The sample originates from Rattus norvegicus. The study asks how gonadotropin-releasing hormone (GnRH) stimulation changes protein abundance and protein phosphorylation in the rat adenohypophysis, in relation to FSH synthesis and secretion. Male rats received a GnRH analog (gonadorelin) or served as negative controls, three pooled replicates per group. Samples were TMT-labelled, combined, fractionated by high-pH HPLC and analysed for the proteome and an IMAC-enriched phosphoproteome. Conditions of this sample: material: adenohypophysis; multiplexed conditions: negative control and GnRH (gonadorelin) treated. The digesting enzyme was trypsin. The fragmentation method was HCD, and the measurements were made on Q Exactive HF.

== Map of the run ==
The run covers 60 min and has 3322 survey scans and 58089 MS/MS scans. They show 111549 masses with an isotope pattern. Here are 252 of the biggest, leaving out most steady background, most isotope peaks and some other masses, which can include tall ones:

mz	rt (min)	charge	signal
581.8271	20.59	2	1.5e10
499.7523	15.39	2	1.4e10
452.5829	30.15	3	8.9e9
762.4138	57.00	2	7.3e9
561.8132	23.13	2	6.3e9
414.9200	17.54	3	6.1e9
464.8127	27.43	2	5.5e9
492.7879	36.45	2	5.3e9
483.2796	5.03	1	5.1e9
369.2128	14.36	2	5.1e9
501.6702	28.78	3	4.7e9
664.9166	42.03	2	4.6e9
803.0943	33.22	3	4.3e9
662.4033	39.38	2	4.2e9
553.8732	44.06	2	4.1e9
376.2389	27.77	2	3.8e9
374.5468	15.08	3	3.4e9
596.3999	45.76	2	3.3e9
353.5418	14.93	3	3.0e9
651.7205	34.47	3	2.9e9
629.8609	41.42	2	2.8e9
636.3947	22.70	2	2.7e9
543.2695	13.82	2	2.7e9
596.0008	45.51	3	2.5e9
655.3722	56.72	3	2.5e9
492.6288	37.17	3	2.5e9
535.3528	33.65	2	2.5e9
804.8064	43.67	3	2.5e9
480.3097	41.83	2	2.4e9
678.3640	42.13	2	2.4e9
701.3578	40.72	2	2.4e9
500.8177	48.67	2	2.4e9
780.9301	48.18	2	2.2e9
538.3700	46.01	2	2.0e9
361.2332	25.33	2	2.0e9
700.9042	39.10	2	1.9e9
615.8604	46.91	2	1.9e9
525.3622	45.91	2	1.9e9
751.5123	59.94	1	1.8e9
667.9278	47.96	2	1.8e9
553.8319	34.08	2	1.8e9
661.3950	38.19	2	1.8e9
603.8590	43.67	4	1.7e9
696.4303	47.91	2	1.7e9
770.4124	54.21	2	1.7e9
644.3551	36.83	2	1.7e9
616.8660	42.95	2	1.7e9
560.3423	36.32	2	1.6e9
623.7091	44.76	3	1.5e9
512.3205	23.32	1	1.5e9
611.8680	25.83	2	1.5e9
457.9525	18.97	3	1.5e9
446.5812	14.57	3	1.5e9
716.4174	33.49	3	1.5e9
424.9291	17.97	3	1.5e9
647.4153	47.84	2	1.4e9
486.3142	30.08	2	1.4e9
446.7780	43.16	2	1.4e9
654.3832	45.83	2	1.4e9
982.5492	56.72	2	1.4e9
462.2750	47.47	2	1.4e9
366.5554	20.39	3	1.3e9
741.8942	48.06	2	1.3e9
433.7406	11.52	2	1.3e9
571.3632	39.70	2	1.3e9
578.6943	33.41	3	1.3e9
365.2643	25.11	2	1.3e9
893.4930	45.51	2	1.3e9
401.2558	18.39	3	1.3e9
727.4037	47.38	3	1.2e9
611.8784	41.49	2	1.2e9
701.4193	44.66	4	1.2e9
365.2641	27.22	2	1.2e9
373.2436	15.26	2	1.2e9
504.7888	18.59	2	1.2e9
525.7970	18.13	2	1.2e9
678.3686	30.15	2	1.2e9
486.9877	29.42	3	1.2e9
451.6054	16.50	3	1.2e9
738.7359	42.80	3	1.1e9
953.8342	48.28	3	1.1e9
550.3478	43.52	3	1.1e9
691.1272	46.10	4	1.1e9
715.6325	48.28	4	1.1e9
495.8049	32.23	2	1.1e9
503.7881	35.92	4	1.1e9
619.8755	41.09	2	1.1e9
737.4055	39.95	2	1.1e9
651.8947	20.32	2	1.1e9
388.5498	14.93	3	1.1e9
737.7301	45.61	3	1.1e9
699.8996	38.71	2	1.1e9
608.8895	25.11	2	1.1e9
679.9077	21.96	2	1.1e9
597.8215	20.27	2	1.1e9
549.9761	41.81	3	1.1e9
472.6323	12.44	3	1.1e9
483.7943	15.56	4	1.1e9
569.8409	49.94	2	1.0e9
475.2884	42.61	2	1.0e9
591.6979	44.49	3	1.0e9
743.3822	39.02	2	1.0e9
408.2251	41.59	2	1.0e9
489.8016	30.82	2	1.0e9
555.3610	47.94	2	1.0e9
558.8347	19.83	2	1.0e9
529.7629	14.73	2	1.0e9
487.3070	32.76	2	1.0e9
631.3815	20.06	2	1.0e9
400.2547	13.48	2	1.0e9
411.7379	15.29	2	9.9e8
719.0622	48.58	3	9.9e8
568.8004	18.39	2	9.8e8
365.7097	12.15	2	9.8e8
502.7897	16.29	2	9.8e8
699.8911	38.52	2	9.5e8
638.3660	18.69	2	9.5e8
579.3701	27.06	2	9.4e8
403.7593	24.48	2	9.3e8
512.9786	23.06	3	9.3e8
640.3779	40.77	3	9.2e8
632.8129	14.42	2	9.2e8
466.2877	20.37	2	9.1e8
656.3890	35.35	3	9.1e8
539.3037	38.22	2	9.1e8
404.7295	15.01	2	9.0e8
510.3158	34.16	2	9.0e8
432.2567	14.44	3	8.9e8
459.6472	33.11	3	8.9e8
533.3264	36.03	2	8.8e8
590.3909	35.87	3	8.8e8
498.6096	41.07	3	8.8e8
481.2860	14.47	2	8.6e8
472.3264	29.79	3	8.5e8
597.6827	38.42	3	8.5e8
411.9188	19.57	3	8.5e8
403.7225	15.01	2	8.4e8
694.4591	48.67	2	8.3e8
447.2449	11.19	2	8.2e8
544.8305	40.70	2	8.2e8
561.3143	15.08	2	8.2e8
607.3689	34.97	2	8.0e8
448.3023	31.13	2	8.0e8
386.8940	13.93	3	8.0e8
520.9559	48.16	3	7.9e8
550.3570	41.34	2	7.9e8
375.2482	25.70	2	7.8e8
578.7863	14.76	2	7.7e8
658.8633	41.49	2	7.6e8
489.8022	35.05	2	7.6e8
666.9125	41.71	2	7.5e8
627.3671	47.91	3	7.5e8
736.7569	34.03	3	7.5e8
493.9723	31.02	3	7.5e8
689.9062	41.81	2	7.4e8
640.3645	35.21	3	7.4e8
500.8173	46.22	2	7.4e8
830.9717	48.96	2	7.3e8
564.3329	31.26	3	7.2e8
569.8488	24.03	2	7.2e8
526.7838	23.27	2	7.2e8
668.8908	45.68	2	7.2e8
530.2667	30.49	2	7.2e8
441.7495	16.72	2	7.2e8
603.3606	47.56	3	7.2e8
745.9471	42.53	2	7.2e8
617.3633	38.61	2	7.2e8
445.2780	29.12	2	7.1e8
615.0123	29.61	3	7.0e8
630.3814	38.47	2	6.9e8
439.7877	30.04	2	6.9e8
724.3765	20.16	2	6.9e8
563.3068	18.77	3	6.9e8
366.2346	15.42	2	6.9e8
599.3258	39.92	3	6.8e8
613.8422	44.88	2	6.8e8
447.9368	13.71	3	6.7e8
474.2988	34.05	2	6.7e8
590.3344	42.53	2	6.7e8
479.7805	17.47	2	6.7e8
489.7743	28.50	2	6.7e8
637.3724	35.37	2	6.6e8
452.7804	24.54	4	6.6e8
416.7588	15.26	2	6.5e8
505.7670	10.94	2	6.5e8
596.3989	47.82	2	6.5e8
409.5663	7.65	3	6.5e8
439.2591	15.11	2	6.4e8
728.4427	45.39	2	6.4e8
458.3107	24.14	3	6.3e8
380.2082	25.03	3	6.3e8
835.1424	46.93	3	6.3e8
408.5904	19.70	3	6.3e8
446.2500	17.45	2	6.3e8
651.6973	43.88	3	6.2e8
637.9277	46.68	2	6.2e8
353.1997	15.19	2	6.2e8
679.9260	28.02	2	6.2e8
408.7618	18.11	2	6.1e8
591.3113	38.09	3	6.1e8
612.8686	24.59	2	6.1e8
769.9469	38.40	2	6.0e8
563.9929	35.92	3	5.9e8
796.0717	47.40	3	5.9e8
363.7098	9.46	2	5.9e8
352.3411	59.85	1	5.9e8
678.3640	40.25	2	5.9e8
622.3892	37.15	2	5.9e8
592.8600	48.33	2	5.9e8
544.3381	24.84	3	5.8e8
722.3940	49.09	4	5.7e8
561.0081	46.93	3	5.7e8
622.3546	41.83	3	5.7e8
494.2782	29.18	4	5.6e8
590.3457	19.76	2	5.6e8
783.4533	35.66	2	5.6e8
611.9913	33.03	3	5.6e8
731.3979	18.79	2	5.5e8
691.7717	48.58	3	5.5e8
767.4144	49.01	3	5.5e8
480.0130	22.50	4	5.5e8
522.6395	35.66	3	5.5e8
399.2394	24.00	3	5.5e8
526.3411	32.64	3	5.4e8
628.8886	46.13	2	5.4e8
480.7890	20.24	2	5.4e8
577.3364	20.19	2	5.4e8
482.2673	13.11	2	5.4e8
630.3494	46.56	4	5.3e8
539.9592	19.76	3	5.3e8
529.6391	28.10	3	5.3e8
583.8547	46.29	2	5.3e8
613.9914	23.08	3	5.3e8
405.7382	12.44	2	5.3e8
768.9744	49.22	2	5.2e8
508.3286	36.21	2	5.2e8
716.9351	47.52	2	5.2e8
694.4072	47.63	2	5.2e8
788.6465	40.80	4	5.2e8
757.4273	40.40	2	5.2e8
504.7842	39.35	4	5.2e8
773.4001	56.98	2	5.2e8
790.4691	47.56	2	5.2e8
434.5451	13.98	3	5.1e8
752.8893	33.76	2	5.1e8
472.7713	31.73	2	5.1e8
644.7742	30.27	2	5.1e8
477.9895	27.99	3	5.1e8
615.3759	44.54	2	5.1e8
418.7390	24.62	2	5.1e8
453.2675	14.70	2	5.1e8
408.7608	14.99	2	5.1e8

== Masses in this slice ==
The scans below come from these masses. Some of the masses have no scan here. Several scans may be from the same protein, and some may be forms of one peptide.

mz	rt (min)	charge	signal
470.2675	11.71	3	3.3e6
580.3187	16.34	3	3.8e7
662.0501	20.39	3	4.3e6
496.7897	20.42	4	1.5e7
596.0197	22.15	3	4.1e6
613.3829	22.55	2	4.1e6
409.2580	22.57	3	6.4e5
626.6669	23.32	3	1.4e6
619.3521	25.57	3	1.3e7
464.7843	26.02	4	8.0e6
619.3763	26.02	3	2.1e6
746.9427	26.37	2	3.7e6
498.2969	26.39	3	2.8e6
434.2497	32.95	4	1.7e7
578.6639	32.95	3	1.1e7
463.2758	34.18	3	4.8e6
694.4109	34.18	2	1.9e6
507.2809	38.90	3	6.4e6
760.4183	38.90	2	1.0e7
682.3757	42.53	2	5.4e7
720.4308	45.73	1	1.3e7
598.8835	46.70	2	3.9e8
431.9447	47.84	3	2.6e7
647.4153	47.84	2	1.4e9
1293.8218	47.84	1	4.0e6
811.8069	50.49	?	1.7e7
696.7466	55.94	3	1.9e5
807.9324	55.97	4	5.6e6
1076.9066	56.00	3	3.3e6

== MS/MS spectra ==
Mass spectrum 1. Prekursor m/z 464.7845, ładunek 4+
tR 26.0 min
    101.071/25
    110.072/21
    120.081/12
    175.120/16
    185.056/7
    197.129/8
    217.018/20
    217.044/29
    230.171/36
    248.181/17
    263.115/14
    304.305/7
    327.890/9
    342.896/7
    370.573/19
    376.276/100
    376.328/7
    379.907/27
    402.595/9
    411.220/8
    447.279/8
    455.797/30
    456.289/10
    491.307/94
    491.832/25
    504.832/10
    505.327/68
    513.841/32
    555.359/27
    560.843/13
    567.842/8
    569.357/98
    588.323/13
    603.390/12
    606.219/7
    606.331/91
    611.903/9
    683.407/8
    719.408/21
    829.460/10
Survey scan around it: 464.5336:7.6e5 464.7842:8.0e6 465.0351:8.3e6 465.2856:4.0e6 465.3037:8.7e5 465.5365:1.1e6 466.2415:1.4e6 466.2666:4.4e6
Ions assigned:
y1 376.276
y2 491.307
y3 606.331
y4 719.408
b6++ 455.797
b7++ 505.327
b8++ 569.357
b8+++ 379.907
b10++ 683.407
y3-H2O 588.323
y5-H2O 829.460
b6-NH3++ 447.279
b8-NH3++ 560.843
immonium Q 101.071
tag ion 230.171
Possible peptides:
#1 (+229.16)-RRPTLGVQLDDK(+229.16) (prob. 0.99)
Source protein: THO complex subunit 5 homolog (Thoc5, Q68FX7)

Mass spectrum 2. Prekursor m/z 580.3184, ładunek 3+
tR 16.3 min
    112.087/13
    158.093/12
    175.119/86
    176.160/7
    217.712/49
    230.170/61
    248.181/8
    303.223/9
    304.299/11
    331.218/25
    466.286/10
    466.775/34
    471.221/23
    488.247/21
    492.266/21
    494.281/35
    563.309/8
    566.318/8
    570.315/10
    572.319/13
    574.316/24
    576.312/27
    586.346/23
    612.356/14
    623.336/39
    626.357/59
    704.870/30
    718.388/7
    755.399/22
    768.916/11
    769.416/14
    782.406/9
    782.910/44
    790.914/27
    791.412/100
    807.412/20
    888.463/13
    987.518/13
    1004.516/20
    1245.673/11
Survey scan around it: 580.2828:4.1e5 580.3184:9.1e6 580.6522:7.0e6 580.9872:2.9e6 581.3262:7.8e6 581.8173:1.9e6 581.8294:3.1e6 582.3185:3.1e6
Ions assigned:
y1 175.119
y4 488.247
y6++ 466.775
y9 1245.673
y9++ 623.336
y10++ 704.870
b1 331.218
b2 494.281
b5 807.412
b7++ 626.357
b9++ 718.388
b10++ 782.910
y1-NH3 158.093
y4-NH3 471.221
a1 303.223
a2 466.286
p-H2O+++ 574.316
immonium R-NH3 112.087
tag ion 230.170
Possible peptides:
#1 (+229.16)-TYPSESK(+229.16)PSER (prob. 0.99)
Source protein: a variant or close relative of Secretogranin-3 (Scg3, P47868)

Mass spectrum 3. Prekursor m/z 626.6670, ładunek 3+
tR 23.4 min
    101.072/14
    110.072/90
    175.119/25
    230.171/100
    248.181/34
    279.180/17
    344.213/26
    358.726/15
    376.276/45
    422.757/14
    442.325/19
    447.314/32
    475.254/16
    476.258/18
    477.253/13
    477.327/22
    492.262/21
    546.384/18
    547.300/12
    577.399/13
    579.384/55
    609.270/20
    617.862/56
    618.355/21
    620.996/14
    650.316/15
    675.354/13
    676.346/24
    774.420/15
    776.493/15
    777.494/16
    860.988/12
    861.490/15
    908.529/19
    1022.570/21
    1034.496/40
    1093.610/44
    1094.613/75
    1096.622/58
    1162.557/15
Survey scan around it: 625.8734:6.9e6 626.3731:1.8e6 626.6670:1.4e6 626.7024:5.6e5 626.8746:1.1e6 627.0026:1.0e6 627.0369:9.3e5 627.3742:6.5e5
Ions assigned:
y1 175.119
y4 492.262
y9 1034.496
y10 1162.557
y11++ 650.316
b2 442.325
b3 579.384
b4++ 358.726
b5++ 422.757
p-NH3+++ 620.996
immonium Q 101.072
immonium H 110.072
tag ion 230.171
Possible peptides:
#1 (+229.16)-VLHHQGEQLDSVMR (prob. 0.90)
Source protein: Synaptosomal-associated protein 47 (Snap47, Q6P6S0)

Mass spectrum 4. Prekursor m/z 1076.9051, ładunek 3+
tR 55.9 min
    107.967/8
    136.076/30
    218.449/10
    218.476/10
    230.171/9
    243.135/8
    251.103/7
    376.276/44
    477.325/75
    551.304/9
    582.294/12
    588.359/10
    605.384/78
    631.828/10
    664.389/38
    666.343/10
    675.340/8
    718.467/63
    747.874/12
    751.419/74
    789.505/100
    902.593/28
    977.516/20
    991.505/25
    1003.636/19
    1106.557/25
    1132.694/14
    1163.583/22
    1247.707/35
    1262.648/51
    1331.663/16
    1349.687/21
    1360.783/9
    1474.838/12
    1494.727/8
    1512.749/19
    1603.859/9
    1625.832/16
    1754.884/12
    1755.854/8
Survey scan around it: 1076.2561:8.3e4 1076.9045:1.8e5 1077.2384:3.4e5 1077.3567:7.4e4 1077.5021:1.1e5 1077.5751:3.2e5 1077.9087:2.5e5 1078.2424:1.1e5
Ions assigned:
y1 376.276
y2 477.325
y3 605.384
y4 718.467
y5 789.505
y6 902.593
y7 1003.636
y9 1247.707
y10 1360.783
y11 1474.838
b3 551.304
b4 664.389
b5 751.419
b7 977.516
b8 1106.557
b9 1163.583
b10 1262.648
b11 1349.687
b12 1512.749
b13 1625.832
b14 1754.884
y3-NH3 588.359
b11-H2O 1331.663
b12-H2O 1494.727
internal-LE 243.135
internal-SY 251.103
immonium Y 136.076
tag ion 230.171
Possible peptides:
#1 (+229.16)-YGTISPEEGVSYLENLDETIALQTK(+229.16) (prob. 0.99)
Source protein: Secretogranin-3 (Scg3, P47868)

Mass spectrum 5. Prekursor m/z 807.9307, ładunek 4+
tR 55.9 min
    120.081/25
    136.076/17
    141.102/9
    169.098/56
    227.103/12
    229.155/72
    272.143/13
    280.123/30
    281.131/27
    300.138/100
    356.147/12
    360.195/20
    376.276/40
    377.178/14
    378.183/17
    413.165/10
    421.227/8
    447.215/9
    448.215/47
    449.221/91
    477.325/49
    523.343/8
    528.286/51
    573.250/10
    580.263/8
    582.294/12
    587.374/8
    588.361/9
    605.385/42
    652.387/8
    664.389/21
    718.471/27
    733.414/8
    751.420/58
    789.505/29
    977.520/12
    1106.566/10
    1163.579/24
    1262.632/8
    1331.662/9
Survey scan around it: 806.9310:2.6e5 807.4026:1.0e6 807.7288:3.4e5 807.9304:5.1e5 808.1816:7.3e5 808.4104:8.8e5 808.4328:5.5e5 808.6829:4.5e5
Same neutral mass as scan 4, in a different charge state and at about the same time. The peaks in common include that scan's b7, b8, b9, y1, y2, y3, y4 and y5.
Ions assigned:
y1 376.276
y2 477.325
y3 605.385
y4 718.471
y5 789.505
b4 664.389
b5 751.420
b7 977.520
b8 1106.566
b9 1163.579
y3-H2O 587.374
y3-NH3 588.361
b5-H2O 733.414
b11-H2O 1331.662
internal-PEE 356.147
immonium Y 136.076
Possible peptides:
#1 (+229.16)-YGTISPEEGVSYLENLDETIALQTK(+229.16) (prob. 0.90)
Source protein: Secretogranin-3 (Scg3, P47868)

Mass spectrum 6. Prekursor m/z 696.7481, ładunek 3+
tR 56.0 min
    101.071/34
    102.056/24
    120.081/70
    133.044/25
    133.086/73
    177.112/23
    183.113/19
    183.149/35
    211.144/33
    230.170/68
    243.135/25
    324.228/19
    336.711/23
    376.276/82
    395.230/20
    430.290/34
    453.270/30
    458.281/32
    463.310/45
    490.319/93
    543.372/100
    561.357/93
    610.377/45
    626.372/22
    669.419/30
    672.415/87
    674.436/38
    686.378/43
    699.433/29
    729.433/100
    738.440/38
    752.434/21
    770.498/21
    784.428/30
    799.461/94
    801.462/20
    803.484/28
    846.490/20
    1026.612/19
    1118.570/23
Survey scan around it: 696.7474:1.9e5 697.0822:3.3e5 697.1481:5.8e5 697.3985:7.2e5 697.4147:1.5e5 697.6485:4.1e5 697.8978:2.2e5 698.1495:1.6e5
Ions assigned:
y1 376.276
y2 463.310
y3 610.377
y4 738.440
b4 686.378
b5 799.461
internal-IPI 324.228
internal-PILE 453.270
immonium Q 101.071
immonium E 102.056
immonium F 120.081
tag ion 230.170
Possible peptides:
#1 (+229.16)-MPEVIPILEVQFSK(+229.16) (prob. 0.90)
Source protein: Synaptosomal-associated protein 47 (Snap47, Q6P6S0)
Probable co-eluting peptide: (+229.16)-SLIEQC(+57.02)SAPLPPSIFLELANK(+229.16)/4 at m/z 697.15, with b2 430.290, y2 490.319, b3 543.372, y3 561.357, b4 672.415, y5 803.484, b8 1118.570

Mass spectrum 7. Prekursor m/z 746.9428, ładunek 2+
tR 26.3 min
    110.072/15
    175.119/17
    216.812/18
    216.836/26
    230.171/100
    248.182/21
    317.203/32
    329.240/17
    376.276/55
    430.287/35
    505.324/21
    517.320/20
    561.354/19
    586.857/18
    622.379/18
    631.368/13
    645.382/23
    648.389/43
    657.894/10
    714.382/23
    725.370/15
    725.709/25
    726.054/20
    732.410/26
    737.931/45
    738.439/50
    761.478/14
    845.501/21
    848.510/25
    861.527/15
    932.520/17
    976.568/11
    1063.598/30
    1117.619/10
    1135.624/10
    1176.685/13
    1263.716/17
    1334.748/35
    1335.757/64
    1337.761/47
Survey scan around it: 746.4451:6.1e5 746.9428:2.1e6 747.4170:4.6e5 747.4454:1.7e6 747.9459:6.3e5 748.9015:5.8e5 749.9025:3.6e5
Ions assigned:
y1 376.276
y3 561.354
y4 648.389
y5 761.478
y6 848.510
y7 976.568
y8 1063.598
y9 1176.685
b1 317.203
b2 430.287
b3 517.320
b4 645.382
b5 732.410
b6 845.501
b7 932.520
b9 1117.619
y4-NH3 631.368
p-H2O++ 737.931
p-NH3++ 738.439
tag ion 230.171
Possible peptides:
#1 (+229.16)-SISQSISGQK(+229.16) (prob. 0.99)
Source protein: GATA zinc finger domain containing 2B (Gatad2b, A0A0G2JZR6)

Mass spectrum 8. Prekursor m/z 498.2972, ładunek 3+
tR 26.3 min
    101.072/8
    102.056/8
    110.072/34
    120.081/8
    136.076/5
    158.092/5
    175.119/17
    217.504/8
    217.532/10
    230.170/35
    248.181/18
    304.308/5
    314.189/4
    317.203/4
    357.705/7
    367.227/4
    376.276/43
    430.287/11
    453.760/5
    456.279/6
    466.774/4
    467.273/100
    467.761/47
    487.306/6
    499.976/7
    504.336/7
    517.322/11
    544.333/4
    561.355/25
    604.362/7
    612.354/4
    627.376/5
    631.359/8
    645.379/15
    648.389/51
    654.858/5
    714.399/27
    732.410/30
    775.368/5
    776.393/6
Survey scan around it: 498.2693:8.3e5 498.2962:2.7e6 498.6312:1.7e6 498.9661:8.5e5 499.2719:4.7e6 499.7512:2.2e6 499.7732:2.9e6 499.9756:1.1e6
The same neutral mass as scan 7, in a different charge state and at about the same time. Recurring here: that scan's b1, b2, b3, b4, b5, y1, y3 and y4.
Ions assigned:
y1 376.276
y2 504.336
y3 561.355
y4 648.389
b1 317.203
b2 430.287
b3 517.322
b4 645.379
b5 732.410
y2-NH3 487.306
y3-NH3 544.333
y4-NH3 631.359
b5-H2O 714.399
immonium Q 101.072
tag ion 230.170
Possible peptides:
#1 (+229.16)-SISQSISGQK(+229.16) (prob. 0.99)
Source protein: GATA zinc finger domain containing 2B (Gatad2b, A0A0G2JZR6)

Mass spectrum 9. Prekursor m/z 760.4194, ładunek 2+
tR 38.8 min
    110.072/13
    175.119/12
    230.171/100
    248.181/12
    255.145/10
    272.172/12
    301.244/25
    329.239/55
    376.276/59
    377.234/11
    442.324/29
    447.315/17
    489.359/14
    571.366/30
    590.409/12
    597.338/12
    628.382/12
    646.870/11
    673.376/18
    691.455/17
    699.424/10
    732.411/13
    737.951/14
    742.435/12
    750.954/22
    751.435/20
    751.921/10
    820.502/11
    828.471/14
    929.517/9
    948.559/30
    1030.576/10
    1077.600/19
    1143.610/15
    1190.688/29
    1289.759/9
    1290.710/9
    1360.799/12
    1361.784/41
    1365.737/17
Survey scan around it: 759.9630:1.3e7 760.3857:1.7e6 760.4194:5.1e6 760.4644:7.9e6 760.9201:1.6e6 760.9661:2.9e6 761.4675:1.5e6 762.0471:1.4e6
Ions assigned:
y1 175.119
y2 272.172
y11 1143.610
b1 377.234
y2-NH3 255.145
tag ion 230.171
Possible peptides:
#1 (+229.16)-FSAIQC(+57.02)AAAVPR (prob. 0.90)
Source protein: DNA polymerase delta subunit 3 (Pold3, A0A8I6G366)

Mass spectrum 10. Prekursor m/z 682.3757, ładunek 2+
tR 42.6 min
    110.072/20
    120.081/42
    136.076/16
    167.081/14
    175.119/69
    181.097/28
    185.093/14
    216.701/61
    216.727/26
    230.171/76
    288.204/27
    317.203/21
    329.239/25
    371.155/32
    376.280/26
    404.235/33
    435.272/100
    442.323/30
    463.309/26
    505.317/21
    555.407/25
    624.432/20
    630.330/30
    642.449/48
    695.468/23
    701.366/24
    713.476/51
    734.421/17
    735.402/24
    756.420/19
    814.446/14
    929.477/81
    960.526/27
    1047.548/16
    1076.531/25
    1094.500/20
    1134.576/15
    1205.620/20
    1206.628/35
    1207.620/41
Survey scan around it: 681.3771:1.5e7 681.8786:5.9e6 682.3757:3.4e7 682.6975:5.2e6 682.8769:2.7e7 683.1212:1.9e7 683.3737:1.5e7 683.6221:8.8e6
Ions assigned:
y1 175.119
y2 288.204
y3 435.272
y6 734.421
y8 960.526
y9 1047.548
b1 317.203
b2 404.235
b4 630.330
b5 701.366
b6 814.446
b7 929.477
internal-SP-H2O 167.081
internal-SP 185.093
immonium F 120.081
tag ion 230.171
Possible peptides:
#1 (+229.16)-SSPEALDFIR (prob. 0.99)
Source protein: Rho GTPase activating protein 36 (Arhgap36, A0A1W2Q6M1)

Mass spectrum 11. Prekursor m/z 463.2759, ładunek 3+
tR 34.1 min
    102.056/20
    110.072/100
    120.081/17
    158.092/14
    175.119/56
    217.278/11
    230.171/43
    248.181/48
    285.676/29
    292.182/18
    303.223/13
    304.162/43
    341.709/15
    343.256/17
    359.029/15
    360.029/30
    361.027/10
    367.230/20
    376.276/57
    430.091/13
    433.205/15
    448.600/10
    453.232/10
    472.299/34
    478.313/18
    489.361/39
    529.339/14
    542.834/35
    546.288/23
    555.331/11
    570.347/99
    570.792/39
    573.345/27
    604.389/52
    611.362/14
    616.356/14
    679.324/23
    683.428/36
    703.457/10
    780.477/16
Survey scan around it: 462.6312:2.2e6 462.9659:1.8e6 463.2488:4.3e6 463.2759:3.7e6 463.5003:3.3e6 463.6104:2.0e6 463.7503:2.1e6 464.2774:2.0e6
Ions assigned:
y1 175.119
y2 304.162
y3 433.205
y4 546.288
b6++ 478.313
b7++ 542.834
y1-NH3 158.092
immonium E 102.056
tag ion 230.171
Possible peptides:
#1 (+229.16)-RLETLLEER (prob. 0.90)
#2 (+229.16)-ELRLITEER (prob. 0.05)
Source protein: Glutamate receptor ionotropic, NMDA 1 (Grin1, P35439)

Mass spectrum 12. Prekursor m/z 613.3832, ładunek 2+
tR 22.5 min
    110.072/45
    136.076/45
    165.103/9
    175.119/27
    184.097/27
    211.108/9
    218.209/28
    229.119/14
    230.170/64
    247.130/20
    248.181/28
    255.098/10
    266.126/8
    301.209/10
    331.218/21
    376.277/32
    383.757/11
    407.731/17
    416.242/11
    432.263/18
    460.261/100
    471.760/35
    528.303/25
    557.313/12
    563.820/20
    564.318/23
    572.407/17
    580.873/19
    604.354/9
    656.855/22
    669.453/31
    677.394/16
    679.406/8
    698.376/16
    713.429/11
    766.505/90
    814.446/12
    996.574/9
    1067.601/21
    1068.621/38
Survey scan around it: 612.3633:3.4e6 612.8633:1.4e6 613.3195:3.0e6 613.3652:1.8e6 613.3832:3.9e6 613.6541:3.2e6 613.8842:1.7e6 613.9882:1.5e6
Ions assigned:
y1 376.277
y4 669.453
y5 766.505
y5++ 383.757
b1 331.218
b2 460.261
b3 557.313
a2 432.263
tag ion 230.170
Possible peptides:
#1 (+229.16)-TEPPPVK(+229.16) (prob. 0.98)
Source protein: DNA polymerase delta subunit 3 (Pold3, A0A8I6G366)

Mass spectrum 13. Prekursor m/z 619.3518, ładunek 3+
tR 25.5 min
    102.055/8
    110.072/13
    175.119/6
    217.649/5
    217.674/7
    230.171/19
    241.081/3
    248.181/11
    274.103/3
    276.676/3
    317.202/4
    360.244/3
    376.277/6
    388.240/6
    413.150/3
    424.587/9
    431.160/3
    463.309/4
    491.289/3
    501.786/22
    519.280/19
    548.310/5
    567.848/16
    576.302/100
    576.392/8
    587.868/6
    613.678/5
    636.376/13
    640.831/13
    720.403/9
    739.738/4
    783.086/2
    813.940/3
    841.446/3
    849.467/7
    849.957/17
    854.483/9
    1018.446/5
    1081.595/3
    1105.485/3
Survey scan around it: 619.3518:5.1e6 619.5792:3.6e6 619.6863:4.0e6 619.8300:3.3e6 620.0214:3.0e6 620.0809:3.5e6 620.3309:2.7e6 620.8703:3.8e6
Ions assigned:
y1 376.277
y2 463.309
y3 576.392
y5 854.483
b5++ 501.786
b7++ 640.831
p-NH3+++ 613.678
immonium E 102.055
tag ion 230.171
Possible peptides:
#1 (+229.16)-GNK(+229.16)EDYDLSK(+229.16) (prob. 0.90)
Source protein: Secretogranin-3 (Scg3, P47868)

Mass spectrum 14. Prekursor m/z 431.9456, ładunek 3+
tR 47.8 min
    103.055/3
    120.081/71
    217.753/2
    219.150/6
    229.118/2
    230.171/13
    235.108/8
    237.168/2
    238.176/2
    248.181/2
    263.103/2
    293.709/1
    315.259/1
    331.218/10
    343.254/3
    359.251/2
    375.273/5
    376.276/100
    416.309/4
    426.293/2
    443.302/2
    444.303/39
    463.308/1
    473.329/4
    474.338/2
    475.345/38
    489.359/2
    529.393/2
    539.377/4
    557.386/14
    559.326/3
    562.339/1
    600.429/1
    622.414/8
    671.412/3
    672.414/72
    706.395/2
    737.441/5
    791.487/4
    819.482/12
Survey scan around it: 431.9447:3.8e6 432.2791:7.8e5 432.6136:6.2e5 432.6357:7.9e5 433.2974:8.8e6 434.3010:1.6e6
Ions assigned:
y1 376.276
y2 475.345
y2++ 238.176
y3 622.414
y4 737.441
b1 331.218
b2 444.303
b3 557.386
b4 672.414
b5 819.482
y1-NH3 359.251
b2-H2O 426.293
b3-H2O 539.377
a2 416.309
a3 529.393
a5 791.487
internal-ID 229.118
internal-DF-CO 235.108
internal-DF 263.103
immonium F 120.081
tag ion 230.171
Possible peptides:
#1 (+229.16)-TLIDFVK(+229.16) (prob. 0.98)
Source protein: Secretogranin-3 (Scg3, P47868)

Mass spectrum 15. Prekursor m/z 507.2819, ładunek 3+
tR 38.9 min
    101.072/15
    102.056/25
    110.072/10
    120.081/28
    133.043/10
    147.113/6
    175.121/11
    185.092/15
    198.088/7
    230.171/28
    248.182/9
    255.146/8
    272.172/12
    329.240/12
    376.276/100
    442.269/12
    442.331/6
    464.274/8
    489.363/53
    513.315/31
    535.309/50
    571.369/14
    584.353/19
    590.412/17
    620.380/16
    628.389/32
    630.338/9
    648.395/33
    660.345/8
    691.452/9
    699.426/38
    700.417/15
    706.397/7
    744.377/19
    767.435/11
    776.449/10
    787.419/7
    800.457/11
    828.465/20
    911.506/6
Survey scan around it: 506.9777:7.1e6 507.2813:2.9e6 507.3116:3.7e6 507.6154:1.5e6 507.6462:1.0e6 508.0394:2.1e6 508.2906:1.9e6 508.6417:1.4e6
Ions assigned:
y1 175.121
y2 272.172
y4 442.269
y5 513.315
y6 584.353
y7 744.377
b2 464.274
b3 535.309
b4 648.395
b5 776.449
y2-NH3 255.146
immonium Q 101.072
immonium F 120.081
immonium C(cam) 133.043
tag ion 230.171
Possible peptides:
#1 (+229.16)-FSAIQC(+57.02)AAAVPR (prob. 0.99)
Source protein: DNA polymerase delta subunit 3 (Pold3, A0A8I6G366)
Probable co-eluting peptide: (+229.16)-VLEGAETTLK(+229.16)/3 at m/z 506.98, with y1 376.276, y2 489.363, b3 571.369, y3 590.412, b4 628.389, y4 691.452, b5 699.426, b6 828.465

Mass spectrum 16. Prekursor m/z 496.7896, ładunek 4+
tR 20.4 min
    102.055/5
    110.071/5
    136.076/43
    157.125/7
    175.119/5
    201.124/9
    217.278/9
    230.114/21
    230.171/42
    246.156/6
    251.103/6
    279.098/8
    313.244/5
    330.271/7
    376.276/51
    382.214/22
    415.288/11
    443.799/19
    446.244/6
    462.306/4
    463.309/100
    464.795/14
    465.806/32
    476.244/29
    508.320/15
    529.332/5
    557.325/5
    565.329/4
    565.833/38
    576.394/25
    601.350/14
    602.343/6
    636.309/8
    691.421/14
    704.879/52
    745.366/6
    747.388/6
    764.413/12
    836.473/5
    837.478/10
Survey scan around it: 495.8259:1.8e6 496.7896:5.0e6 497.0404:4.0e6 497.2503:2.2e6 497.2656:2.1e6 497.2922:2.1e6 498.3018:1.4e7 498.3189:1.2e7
Against scan 13, this peptide measures about 128.10 Da heavier. Recurring here: that scan's y1, y2 and y3. Moved by the same mass, divided by the ion's charge: scan 13's b5++ to 565.833 (b6++ here), b7++ to 704.879 (b8++ here).
Ions assigned:
y1 376.276
y2 463.309
y3 576.394
y4 691.421
b2 415.288
b3 529.332
b4++ 443.799
b5++ 508.320
b6++ 565.833
b8++ 704.879
y5-H2O 836.473
b6-NH3++ 557.325
a1 330.271
internal-LS 201.124
internal-DY-CO 251.103
internal-DY 279.098
internal-NK(+229.16)E 601.350
immonium E 102.055
immonium Y 136.076
tag ion 230.171
Possible peptides:
#1 (+229.16)-KGNK(+229.16)EDYDLSK(+229.16) (prob. 0.65)
#2 K(+229.16)GNK(+229.16)EDYDLSK(+229.16) (prob. 0.35)
Source protein: Secretogranin-3 (Scg3, P47868)

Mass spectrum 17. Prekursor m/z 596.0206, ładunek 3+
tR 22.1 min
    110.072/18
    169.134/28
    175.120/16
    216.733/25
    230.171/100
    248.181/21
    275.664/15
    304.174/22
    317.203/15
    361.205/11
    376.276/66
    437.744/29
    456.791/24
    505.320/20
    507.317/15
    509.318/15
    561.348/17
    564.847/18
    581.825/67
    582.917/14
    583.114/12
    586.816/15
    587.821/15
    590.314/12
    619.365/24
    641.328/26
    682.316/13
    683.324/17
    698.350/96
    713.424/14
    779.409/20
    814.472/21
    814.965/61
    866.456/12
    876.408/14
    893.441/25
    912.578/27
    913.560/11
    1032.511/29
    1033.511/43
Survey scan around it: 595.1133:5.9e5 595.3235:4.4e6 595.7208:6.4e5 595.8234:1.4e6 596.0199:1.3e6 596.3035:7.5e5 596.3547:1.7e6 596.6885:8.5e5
Ions assigned:
y1 376.276
y7 912.578
y7++ 456.791
y12++ 713.424
b4 590.314
b6++ 437.744
tag ion 230.171
Possible peptides:
#1 (+229.16)-MASAQRPPAATVK(+229.16) (prob. 0.90)
Source protein: DNA polymerase delta subunit 3 (Pold3, A0A8I6G366)
Probable co-eluting peptide: (+229.16)-GPPC(+57.02)GPVNC(+57.02)NEK(+229.16)/3 at m/z 596.31, with y2 505.320, y3 619.365, b4 641.328, b5 698.350, y5 893.441

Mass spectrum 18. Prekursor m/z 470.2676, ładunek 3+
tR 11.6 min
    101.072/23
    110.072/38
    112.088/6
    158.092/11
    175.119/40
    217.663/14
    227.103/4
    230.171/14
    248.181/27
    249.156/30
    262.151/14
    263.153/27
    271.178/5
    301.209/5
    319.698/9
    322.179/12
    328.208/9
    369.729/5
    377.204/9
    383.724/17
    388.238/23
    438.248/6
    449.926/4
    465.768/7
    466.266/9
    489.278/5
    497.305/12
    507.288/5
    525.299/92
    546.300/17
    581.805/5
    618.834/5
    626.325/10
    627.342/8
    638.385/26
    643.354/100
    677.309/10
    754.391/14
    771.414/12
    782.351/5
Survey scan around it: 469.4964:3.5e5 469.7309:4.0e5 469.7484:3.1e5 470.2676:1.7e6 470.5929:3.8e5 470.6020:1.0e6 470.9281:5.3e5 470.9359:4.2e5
Ions assigned:
y1 175.119
y4 489.278
y5 546.300
y6 643.354
y6++ 322.179
y7 771.414
b1 301.209
b2 388.238
b3 525.299
b3++ 263.153
b4 638.385
b4++ 319.698
b5++ 383.724
y1-NH3 158.092
y6-NH3 626.325
y7-NH3 754.391
y7-H2O++ 377.204
b3-H2O 507.288
a3 497.305
immonium Q 101.072
immonium H 110.072
immonium R-NH3 112.088
tag ion 230.171
Possible peptides:
#1 (+229.16)-ASHIQPGTVNR (prob. 0.99)
Source protein: GATA zinc finger domain containing 2B (Gatad2b, A0A0G2JZR6)

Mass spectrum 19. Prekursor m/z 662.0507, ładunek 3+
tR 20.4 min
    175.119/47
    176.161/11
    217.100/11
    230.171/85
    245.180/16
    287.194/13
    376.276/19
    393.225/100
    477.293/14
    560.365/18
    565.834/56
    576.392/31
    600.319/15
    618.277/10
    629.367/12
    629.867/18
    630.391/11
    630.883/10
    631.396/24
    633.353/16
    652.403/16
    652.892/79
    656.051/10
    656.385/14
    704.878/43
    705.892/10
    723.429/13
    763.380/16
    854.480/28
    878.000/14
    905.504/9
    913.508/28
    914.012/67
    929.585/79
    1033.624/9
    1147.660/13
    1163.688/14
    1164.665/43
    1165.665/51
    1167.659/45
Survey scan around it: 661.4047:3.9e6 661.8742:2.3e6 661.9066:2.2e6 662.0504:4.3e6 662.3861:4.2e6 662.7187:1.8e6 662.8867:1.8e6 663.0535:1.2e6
Ions assigned:
y1 376.276
y3 576.392
y5 854.480
b6++ 565.834
b8++ 704.878
p-H2O+++ 656.051
tag ion 230.171
p-H2O+++ isotope 656.385
Possible peptides:
#1 (+229.16)-KGNK(+229.16)EDYDLSK(+229.16) (prob. 0.40)
#2 K(+229.16)GNK(+229.16)EDYDLSK(+229.16) (prob. 0.05)
#3 none of these (prob. 0.55)
Source protein: Secretogranin-3 (Scg3, P47868), if the peptide is right

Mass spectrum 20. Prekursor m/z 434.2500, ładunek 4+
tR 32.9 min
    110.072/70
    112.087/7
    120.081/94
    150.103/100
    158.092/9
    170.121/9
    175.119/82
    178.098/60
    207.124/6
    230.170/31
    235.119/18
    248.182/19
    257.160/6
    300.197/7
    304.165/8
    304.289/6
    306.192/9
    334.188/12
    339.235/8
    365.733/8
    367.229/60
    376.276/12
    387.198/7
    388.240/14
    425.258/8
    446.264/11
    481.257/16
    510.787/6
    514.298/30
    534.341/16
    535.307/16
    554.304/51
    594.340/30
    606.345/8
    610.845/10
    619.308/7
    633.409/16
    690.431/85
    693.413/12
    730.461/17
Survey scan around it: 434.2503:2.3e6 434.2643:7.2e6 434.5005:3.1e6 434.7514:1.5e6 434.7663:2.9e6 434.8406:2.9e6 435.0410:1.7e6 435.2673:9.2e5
Ions assigned:
y1 175.119
y3 387.198
y5++ 446.264
y6++ 510.787
y7++ 554.304
y8++ 610.845
b1 367.229
b2 514.298
y1-NH3 158.092
a1 339.235
immonium H 110.072
immonium R-NH3 112.087
immonium F 120.081
tag ion 230.170
Possible peptides:
#1 (+229.16)-HFLSEFK(+229.16)PDR (prob. 0.99)
Source protein: Rho GTPase activating protein 36 (Arhgap36, A0A1W2Q6M1)

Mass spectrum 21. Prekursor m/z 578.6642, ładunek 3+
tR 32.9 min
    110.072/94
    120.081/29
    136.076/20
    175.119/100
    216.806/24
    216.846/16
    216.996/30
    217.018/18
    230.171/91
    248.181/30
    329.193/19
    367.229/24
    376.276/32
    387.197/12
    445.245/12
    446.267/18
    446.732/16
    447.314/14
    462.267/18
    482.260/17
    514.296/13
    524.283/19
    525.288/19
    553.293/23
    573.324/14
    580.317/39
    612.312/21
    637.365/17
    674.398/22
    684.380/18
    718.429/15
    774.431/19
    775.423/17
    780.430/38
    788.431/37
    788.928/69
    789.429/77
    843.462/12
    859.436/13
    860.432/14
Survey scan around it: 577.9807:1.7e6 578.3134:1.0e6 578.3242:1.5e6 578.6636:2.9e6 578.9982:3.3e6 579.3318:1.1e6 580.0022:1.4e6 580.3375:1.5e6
The same neutral mass as scan 20, at another charge and at about the same time. Recurring here: scan 20's b1, b2, y1, y3 and y5++.
Ions assigned:
y1 175.119
y3 387.197
y5++ 446.267
y9++ 684.380
b1 367.229
b2 514.296
b5 843.462
b7++ 674.398
b9++ 780.430
immonium H 110.072
immonium F 120.081
tag ion 230.171
Possible peptides:
#1 (+229.16)-HFLSEFK(+229.16)PDR (prob. 0.98)
Source protein: Rho GTPase activating protein 36 (Arhgap36, A0A1W2Q6M1)

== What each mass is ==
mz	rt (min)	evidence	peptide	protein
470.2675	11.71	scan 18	(+229.16)-ASHIQPGTVNR	Gatad2b
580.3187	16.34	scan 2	(+229.16)-TYPSESK(+229.16)PSER	a variant or close relative of Scg3
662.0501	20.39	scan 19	(+229.16)-KGNK(+229.16)EDYDLSK(+229.16) (only a guess)	Scg3, if the peptide is right
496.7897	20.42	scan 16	(+229.16)-KGNK(+229.16)EDYDLSK(+229.16) (site uncertain)	Scg3
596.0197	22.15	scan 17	(+229.16)-MASAQRPPAATVK(+229.16)	Pold3
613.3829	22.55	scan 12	(+229.16)-TEPPPVK(+229.16)	Pold3
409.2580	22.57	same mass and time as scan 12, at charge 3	(+229.16)-TEPPPVK(+229.16)	Pold3
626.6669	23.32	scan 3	(+229.16)-VLHHQGEQLDSVMR	Snap47
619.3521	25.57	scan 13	(+229.16)-GNK(+229.16)EDYDLSK(+229.16)	Scg3
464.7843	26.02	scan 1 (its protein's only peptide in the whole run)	(+229.16)-RRPTLGVQLDDK(+229.16)	Thoc5 (rests on one peptide)
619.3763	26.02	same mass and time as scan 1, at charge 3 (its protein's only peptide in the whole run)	(+229.16)-RRPTLGVQLDDK(+229.16)	Thoc5 (rests on one peptide)
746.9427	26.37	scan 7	(+229.16)-SISQSISGQK(+229.16)	Gatad2b
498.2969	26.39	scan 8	(+229.16)-SISQSISGQK(+229.16)	Gatad2b
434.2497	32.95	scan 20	(+229.16)-HFLSEFK(+229.16)PDR	Arhgap36
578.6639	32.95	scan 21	(+229.16)-HFLSEFK(+229.16)PDR	Arhgap36
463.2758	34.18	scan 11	(+229.16)-RLETLLEER	Grin1
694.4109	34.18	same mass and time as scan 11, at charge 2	(+229.16)-RLETLLEER	Grin1
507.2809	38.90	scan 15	(+229.16)-FSAIQC(+57.02)AAAVPR	Pold3
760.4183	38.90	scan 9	(+229.16)-FSAIQC(+57.02)AAAVPR	Pold3
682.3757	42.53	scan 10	(+229.16)-SSPEALDFIR	Arhgap36
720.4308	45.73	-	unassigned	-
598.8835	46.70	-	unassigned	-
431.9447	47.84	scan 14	(+229.16)-TLIDFVK(+229.16)	Scg3
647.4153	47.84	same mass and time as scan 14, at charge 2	(+229.16)-TLIDFVK(+229.16)	Scg3
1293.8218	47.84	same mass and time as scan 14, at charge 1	(+229.16)-TLIDFVK(+229.16)	Scg3
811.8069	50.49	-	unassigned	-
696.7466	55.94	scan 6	(+229.16)-MPEVIPILEVQFSK(+229.16)	Snap47
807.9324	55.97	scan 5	(+229.16)-YGTISPEEGVSYLENLDETIALQTK(+229.16)	Scg3
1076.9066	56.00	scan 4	(+229.16)-YGTISPEEGVSYLENLDETIALQTK(+229.16)	Scg3

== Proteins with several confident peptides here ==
- Scans 2, 4, 5, 13, 14 and 16: 5 peptides of Secretogranin-3 (Scg3, P47868) or of its close relatives. Scan 19 may belong here too.
- Scans 3 and 6: 2 peptides of Synaptosomal-associated protein 47 (Snap47, Q6P6S0). These scans cover residues 139-152 and 287-300 of its 419 residues.
- Scans 7, 8 and 18: 2 peptides of GATA zinc finger domain containing 2B (Gatad2b, A0A0G2JZR6). These scans cover residues 326-336 and 589-598 of its 598 residues.
- Scans 9, 12, 15 and 17: 3 peptides of DNA polymerase delta subunit 3 (Pold3, A0A8I6G366). These scans cover residues 227-238, 458-464 and 512-524 of its 557 residues.
- Scans 10, 20 and 21: 2 peptides of Rho GTPase activating protein 36 (Arhgap36, A0A1W2Q6M1). These scans cover residues 122-131 and 490-499 of its 646 residues.